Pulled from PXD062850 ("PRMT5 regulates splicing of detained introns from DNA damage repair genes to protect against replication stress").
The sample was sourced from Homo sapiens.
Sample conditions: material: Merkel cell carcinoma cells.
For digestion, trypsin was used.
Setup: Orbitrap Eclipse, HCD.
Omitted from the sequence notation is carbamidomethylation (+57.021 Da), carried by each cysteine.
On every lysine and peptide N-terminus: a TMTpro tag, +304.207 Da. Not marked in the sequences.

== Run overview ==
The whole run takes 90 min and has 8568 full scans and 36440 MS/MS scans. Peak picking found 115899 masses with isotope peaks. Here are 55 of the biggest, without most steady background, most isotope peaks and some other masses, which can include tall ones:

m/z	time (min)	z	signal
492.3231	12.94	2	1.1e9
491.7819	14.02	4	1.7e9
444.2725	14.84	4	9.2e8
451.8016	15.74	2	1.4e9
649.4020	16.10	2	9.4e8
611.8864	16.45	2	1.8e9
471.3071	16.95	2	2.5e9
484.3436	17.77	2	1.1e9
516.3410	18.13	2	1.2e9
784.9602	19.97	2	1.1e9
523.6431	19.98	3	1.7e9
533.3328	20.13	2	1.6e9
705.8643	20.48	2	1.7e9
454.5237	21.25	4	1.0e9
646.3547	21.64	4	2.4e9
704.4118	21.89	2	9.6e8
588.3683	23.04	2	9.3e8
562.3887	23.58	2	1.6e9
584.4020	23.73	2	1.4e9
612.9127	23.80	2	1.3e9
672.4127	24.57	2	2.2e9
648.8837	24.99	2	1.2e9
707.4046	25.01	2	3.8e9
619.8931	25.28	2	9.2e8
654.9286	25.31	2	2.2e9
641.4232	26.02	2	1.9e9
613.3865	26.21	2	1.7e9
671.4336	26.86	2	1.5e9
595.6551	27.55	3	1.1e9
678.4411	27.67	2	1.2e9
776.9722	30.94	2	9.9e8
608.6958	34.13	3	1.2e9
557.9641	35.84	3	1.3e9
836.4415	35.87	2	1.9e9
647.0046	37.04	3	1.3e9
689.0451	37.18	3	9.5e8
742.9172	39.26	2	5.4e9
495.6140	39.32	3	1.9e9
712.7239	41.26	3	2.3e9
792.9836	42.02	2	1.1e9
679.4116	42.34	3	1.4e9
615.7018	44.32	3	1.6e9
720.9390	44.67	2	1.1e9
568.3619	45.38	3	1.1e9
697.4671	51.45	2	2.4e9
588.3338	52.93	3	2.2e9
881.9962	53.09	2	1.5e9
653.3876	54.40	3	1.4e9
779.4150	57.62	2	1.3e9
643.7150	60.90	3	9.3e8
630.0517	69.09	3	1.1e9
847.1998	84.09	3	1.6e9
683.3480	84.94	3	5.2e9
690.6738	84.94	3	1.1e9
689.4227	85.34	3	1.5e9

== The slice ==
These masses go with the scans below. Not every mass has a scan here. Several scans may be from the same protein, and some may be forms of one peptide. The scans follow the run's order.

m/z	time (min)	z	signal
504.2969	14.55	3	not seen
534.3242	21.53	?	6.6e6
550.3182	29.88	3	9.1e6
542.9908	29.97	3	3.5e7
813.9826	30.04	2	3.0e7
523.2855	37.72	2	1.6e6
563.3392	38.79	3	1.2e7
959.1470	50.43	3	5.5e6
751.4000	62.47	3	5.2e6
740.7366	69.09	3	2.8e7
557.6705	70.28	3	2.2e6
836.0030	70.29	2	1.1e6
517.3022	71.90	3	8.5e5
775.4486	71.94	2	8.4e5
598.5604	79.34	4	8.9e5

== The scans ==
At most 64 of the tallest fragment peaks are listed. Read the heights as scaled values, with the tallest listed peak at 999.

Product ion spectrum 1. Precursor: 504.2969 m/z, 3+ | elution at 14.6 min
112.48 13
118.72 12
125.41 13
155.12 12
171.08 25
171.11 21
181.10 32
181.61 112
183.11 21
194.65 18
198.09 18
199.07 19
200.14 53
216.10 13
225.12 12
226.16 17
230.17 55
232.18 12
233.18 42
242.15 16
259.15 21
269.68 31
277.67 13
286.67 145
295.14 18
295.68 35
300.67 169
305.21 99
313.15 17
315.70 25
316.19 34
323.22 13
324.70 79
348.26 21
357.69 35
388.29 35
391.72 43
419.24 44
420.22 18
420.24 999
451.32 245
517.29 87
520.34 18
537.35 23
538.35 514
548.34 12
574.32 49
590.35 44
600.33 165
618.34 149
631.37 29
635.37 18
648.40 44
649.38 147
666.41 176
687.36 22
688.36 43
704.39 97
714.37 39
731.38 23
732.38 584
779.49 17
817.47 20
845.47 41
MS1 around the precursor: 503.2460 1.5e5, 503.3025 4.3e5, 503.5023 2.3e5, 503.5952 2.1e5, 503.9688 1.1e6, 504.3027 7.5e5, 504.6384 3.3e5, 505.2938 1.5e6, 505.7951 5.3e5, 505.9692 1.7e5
Peak labels:
ion	m/z
b1+	420.24
b4+	732.38
y2+	538.35
y1+	451.32
y3+	666.41
b3-H2O+	600.33
b3+	618.34
y3-NH3+	649.38
cleaved tag	305.21
a4+	704.39
b2+	517.29
y3-H2O++	324.70
a3+	590.35
y3-H2O+	648.40
b5+	845.47
b4-H2O+	714.37
y2++	269.68
a5+	817.47
internal TN-H2O	198.09
internal PTN-H2O	295.14
y2-H2O+	520.34
y4+	779.49
internal PTN	313.15
y1++	226.16
internal IQ	242.15
internal TN	216.10
Proposed peptide: DPTNIQSK
Probability: 0.99

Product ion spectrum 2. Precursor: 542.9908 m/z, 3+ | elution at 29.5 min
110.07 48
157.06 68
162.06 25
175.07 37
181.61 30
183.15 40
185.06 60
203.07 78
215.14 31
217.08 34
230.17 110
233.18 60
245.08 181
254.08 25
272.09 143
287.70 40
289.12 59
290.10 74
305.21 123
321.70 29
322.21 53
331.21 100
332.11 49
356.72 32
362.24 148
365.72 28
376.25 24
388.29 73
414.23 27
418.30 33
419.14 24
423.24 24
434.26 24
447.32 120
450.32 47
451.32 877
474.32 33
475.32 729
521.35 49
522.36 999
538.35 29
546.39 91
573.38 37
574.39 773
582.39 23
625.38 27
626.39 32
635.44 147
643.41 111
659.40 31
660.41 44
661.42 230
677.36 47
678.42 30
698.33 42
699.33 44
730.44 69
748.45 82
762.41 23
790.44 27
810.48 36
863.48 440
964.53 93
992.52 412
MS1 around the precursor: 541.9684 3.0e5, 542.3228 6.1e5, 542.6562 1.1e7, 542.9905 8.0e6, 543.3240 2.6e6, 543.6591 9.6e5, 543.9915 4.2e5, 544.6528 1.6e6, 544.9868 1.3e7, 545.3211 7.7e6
Peak labels:
ion	m/z
y2+	522.36
y1+	451.32
b3+	574.39
b2+	475.32
b6+	863.48
b7+	992.52
b4+	661.42
internal DE	245.08
b1+	362.24
y3+	635.44
internal SSD-H2O	272.09
cleaved tag	305.21
a2+	447.32
b4-H2O+	643.41
a7+	964.53
a3+	546.39
b5+	748.45
internal SD	203.07
internal SSD	290.10
b5-H2O+	730.44
internal SS-H2O	157.06
internal SD-H2O	185.06
internal SDE	332.11
internal SS	175.07
internal DE-CO	217.08
internal SSDE	419.14
Proposed peptide: GLVSSDELAK
Probability: 0.99

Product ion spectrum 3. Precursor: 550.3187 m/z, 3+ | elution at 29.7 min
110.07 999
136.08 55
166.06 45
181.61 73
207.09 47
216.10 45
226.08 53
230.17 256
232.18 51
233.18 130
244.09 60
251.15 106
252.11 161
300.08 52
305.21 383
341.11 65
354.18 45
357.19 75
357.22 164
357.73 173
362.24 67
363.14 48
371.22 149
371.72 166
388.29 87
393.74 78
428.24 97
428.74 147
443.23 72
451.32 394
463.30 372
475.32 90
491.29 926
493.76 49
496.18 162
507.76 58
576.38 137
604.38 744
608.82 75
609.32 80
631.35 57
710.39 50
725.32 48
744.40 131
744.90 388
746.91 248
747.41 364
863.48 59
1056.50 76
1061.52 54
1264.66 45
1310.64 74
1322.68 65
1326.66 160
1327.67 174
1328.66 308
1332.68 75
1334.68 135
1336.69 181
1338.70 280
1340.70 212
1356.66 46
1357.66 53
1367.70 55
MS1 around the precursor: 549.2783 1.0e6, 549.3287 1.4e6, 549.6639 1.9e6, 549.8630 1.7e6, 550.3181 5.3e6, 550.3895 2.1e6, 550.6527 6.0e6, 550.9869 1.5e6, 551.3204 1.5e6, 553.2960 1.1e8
Peak labels:
ion	m/z
y1+	451.32
cleaved tag	305.21
b2+	475.32
y4++	393.74
b1+	362.24
b6+	863.48
Proposed peptide: GLVSSDELAK and a sodium ion in place of a proton (+21.982 Da), position not fixed by the fragments
Probability: 0.30

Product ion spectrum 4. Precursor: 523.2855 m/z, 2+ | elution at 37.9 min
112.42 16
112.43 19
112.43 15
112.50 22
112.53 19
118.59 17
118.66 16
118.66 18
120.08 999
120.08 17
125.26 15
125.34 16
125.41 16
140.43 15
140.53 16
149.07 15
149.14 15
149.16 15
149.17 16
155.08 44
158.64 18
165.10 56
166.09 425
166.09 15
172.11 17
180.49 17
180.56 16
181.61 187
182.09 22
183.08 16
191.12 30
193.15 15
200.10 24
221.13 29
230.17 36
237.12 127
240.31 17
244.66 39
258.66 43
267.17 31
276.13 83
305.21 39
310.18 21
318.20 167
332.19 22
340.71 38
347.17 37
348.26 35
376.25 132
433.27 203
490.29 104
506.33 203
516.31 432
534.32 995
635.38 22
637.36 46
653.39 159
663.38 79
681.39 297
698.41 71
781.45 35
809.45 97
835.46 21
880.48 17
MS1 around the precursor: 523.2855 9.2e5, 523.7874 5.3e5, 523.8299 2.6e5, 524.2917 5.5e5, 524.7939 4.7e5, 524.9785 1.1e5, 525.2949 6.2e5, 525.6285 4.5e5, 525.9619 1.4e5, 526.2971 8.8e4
Peak labels:
ion	m/z
imm F	120.08
b3+	534.32
b3-H2O+	516.31
y1+	166.09
b4+	681.39
b2+	433.27
a3+	506.33
a4+	653.39
b1+	376.25
y2+	237.12
b5+	809.45
internal FQ	276.13
b4-H2O+	663.38
cleaved tag	305.21
y3-H2O+	347.17
a5+	781.45
a1+	348.26
internal QA	200.10
b6+	880.48
internal QA-CO	172.11
Proposed peptide: AGTFQAF
Probability: 0.98

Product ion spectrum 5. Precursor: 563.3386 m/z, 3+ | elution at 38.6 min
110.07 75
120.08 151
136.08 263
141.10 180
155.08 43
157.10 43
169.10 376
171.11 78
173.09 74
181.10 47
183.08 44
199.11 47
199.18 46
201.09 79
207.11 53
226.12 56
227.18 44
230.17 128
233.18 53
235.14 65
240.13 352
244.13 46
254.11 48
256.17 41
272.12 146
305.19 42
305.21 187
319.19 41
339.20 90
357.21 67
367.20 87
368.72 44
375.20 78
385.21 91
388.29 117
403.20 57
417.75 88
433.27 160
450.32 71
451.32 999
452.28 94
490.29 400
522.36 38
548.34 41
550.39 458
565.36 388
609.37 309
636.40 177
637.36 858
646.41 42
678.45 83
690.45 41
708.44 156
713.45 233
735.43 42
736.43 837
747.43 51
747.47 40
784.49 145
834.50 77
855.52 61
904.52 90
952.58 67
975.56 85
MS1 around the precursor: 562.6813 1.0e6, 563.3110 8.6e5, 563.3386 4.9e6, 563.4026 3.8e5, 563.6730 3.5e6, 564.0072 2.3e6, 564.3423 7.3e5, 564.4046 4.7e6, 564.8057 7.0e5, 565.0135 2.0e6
Peak labels:
ion	m/z
y1+	451.32
b3+	637.36
b4+	736.43
y2+	550.39
b2+	490.29
internal PA	169.10
internal PAA	240.13
a3+	609.37
imm Y	136.08
y3+	713.45
cleaved tag	305.21
internal PA-CO	141.10
b1+	433.27
a4+	708.44
imm F	120.08
y4+	784.49
internal VPAA	339.20
b6+	904.52
b7+	975.56
y6+	952.58
y5+	855.52
internal PAAY	403.20
Proposed peptide: QGFVPAAYVK
Probability: 0.99

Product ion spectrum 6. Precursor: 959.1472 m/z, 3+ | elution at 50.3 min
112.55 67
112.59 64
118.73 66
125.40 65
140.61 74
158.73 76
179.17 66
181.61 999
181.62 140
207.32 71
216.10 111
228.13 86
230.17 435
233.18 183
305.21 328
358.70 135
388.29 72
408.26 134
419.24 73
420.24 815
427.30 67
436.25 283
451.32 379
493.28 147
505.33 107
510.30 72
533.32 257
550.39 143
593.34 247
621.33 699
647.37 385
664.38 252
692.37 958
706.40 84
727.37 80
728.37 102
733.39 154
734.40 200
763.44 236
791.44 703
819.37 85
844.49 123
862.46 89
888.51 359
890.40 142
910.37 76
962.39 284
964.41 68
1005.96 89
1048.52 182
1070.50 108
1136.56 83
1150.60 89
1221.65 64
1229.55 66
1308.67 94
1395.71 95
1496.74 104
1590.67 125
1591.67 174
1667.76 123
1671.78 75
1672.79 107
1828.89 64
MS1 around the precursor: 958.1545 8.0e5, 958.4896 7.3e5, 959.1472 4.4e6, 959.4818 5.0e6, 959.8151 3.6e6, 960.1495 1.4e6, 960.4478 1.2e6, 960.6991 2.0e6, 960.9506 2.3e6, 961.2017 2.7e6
Peak labels:
ion	m/z
b1+	420.24
b3+	647.37
y1+	451.32
cleaved tag	305.21
b2+	533.32
b4+	734.40
b7+	1048.52
y2+	550.39
a2+	505.33
y11+	1496.74
y10+	1395.71
y9+	1308.67
y7+	1150.60
b5+	862.46
a4+	706.40
y8+	1221.65
Proposed peptide: DLNSQADSLMTSSAFDTSQVK and a sodium ion in place of a proton (+21.982 Da), position not fixed by the fragments
Probability: 0.90

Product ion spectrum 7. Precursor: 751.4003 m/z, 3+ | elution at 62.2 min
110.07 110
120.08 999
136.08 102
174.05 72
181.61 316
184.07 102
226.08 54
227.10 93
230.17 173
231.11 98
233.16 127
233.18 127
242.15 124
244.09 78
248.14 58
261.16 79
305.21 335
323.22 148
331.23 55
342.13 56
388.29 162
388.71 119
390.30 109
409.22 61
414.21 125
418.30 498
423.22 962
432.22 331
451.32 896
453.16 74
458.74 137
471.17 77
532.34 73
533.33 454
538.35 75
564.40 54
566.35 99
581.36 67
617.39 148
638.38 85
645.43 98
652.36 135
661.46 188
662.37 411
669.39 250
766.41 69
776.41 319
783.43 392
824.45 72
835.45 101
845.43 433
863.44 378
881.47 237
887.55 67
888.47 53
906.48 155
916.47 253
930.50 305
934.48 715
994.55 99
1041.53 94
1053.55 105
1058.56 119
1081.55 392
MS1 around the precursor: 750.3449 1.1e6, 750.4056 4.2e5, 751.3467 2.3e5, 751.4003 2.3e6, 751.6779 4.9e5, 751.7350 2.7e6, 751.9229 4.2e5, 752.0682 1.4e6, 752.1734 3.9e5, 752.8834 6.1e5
Peak labels:
ion	m/z
imm F	120.08
y1+	451.32
b6+	934.48
b1+	418.30
b2+	533.33
b5-H2O+	845.43
b3+	662.37
y3+	783.43
b7+	1081.55
b5+	863.44
cleaved tag	305.21
b4+	776.41
y4+	930.50
b6-H2O+	916.47
y2+	669.39
a6+	906.48
y2-NH3+	652.36
internal FL-CO	233.16
internal LQ	242.15
y5+	1058.56
a1+	390.30
a7+	1053.55
a5+	835.45
y5-NH3+	1041.53
internal FL	261.16
internal EN	244.09
y3-NH3+	766.41
internal EN-H2O	226.08
Proposed peptide: LDENSAFLQFNW[+31.9898]K
Probability: 0.90

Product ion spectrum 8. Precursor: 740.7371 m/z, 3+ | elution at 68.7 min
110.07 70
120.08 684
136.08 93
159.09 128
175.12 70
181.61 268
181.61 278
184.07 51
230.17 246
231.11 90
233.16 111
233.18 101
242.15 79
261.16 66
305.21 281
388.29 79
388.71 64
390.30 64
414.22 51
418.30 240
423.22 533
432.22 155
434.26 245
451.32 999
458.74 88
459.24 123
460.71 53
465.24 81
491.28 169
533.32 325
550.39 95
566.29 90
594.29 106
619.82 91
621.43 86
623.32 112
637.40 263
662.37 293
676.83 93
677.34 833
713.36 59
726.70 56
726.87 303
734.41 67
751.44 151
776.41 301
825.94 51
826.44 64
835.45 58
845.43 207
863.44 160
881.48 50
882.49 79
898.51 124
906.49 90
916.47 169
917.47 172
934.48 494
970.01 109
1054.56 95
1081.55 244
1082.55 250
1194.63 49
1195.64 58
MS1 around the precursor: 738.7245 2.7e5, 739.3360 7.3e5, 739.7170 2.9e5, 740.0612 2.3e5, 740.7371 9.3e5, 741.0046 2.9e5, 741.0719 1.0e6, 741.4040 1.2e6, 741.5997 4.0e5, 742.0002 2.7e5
Against scan 7, this peptide measures about 31.99 Da lighter. The peaks in common include that scan's b1+, b2+, b3+, b4+, b5+, b6+, b7+ and y1+. Moved by the same mass: scan 7's y2+ to 637.40, y3+ to 751.44, y4+ to 898.51.
Peak labels:
ion	m/z
y1+	451.32
imm F	120.08
b6+	934.48
b2+	533.32
b4+	776.41
b3+	662.37
cleaved tag	305.21
y2+	637.40
b7+ 13C	1082.55
b7+	1081.55
b1+	418.30
b5-H2O+	845.43
b6-H2O+ 13C	917.47
b6-H2O+	916.47
b5+	863.44
y3+	751.44
imm W	159.09
y4+	898.51
internal FL-CO	233.16
a6+	906.49
internal LQ	242.15
y3-NH3+	734.41
internal FL	261.16
a1+	390.30
a5+	835.45
b8+ 13C	1195.64
y4-NH3+	881.48
b8+	1194.63
Proposed peptide: LDENSAFLQFNWK
Probability: 0.99

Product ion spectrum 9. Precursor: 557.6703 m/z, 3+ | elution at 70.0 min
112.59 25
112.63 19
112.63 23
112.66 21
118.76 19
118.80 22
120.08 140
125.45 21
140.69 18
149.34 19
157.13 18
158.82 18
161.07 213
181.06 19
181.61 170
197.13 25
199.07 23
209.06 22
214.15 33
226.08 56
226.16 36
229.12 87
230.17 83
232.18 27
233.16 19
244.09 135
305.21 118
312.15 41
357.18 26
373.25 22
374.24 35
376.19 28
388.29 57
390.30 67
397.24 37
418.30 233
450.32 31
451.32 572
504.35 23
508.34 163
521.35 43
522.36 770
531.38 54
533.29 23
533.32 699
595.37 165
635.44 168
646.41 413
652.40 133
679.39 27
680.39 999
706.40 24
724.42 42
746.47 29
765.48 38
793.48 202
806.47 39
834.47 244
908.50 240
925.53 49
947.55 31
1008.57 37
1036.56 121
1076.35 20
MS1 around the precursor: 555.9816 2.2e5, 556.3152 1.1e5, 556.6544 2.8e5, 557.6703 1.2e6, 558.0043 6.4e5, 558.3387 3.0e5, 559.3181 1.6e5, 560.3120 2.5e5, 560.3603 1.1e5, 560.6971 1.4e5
Peak labels:
ion	m/z
b3+	680.39
y2+	522.36
b2+	533.32
y1+	451.32
b5+	908.50
b1+	418.30
b4+	793.48
y3+	635.44
imm F	120.08
internal DQ	244.09
a3+	652.40
b6+	1036.56
cleaved tag	305.21
internal LD	229.12
a1+	390.30
a4+	765.48
a6+	1008.57
y1++	226.16
y4-NH3+	746.47
internal DFL	376.19
internal LDQ	357.18
y2-H2O+	504.35
Proposed peptide: LDFLDQLAK
Probability: 0.99

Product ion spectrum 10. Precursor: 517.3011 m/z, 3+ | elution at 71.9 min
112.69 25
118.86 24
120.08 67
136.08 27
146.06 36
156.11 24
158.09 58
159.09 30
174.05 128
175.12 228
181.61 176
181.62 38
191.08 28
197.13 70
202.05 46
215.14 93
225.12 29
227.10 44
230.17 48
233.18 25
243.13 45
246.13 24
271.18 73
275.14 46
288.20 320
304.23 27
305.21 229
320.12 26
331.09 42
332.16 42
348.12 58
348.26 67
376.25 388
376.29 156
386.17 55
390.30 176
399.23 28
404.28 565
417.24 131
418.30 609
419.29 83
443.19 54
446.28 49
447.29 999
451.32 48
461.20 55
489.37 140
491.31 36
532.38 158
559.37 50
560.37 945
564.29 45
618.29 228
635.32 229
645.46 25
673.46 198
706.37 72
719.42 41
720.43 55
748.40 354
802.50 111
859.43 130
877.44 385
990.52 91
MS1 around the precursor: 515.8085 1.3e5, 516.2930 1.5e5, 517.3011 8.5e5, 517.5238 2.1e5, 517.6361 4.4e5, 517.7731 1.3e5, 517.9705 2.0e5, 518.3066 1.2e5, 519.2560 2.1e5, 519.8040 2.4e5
Peak labels:
ion	m/z
b2+	447.29
b3+	560.37
b1+	376.25
y6+	877.44
y5+	748.40
y2+	288.20
cleaved tag	305.21
y4+	635.32
y1+	175.12
y4-NH3+	618.29
b4+	673.46
a3+	532.38
y3+	417.24
y6-H2O+	859.43
b5+	802.50
internal LE-CO	215.14
y7+	990.52
a2+	419.29
y2-NH3+	271.18
a1+	348.26
y1-NH3+	158.09
internal W[+31.9898]E	348.12
internal ELW[+31.9898]	461.20
internal ELW[+31.9898]-H2O	443.19
internal LE	243.13
internal LW[+31.9898]	332.16
imm W	159.09
internal LE-H2O	225.12
y3-H2O+	399.23
internal W[+31.9898]E-CO	320.12
a4+	645.46
Proposed peptide: AALLELW[+31.9898]ELR
Probability: 0.90

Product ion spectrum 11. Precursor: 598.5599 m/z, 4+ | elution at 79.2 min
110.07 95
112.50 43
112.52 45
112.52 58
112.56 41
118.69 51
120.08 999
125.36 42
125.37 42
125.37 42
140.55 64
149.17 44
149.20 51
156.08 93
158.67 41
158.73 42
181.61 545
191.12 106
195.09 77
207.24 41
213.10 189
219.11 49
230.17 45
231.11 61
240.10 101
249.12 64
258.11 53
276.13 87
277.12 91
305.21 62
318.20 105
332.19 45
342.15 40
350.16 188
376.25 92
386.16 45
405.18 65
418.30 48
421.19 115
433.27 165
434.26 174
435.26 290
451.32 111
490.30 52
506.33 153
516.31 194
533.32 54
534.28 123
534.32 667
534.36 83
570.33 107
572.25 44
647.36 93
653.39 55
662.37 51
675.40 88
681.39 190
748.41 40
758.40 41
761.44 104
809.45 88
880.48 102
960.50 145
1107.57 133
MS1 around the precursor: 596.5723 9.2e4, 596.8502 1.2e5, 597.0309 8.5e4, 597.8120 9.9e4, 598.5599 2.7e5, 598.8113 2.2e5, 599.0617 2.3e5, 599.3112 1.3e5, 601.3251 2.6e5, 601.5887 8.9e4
Compared with scan 4, the neutral mass is about 1345.65 Da heavier. Recurring here: scan 4's b1+, b2+, b3+, b4+, b5+ and b6+.
Peak labels:
ion	m/z
imm F	120.08
b3+	534.32
b3-H2O+	516.31
b4+	681.39
y2+	213.10
y3+	350.16
b2+	433.27
a3+	506.33
y9+	960.50
y10+	1107.57
y5+	534.28
y4+	421.19
internal AF-CO	191.12
b6+	880.48
internal EQ-H2O	240.10
imm H	110.07
y1+	156.08
y6+	647.36
b1+	376.25
internal FE	277.12
b5+	809.45
internal FQ	276.13
y2-H2O+	195.09
internal FEQ	405.18
internal TF	249.12
cleaved tag	305.21
internal TF-H2O	231.11
a4+	653.39
internal EQ	258.11
internal AF	219.11
y7-NH3+	758.40
Proposed peptide: AGTFQAFEQFGQQLLAHGH
Probability: 0.99

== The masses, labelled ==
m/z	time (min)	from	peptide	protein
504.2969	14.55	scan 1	DPTNIQSK	SPTAN1
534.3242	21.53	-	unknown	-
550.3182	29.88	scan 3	GLVSSDELAK plus a sodium ion in place of a proton (+21.982 Da), site not determined (only a guess)	SPTAN1, if the peptide is right
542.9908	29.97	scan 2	GLVSSDELAK	SPTAN1
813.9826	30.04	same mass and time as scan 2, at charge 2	GLVSSDELAK	SPTAN1
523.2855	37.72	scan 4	AGTFQAF	SPTAN1
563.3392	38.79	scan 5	QGFVPAAYVK	SPTAN1
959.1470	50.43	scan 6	DLNSQADSLMTSSAFDTSQVK plus a sodium ion in place of a proton (+21.982 Da), site not determined	SPTAN1
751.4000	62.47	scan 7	LDENSAFLQFNW[+31.9898]K	SPTAN1
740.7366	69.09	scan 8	LDENSAFLQFNWK	SPTAN1
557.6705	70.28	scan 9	LDFLDQLAK	KDM5A
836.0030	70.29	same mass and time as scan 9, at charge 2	LDFLDQLAK	KDM5A
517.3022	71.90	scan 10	AALLELW[+31.9898]ELR	SPTAN1
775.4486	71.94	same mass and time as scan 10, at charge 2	AALLELW[+31.9898]ELR	SPTAN1
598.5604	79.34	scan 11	AGTFQAFEQFGQQLLAHGH	SPTAN1

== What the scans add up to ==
- Scans 1, 2, 4, 5, 6, 7, 8, 10 and 11: 8 peptides of Spectrin alpha chain, non-erythrocytic 1 (SPTAN1, Q13813). These scans cover residues 450-459, 1013-1022, 1360-1369, 1392-1410, 1581-1588, 1716-1736 and 1972-1984 of its 2472 residues. Scan 3 may belong here too.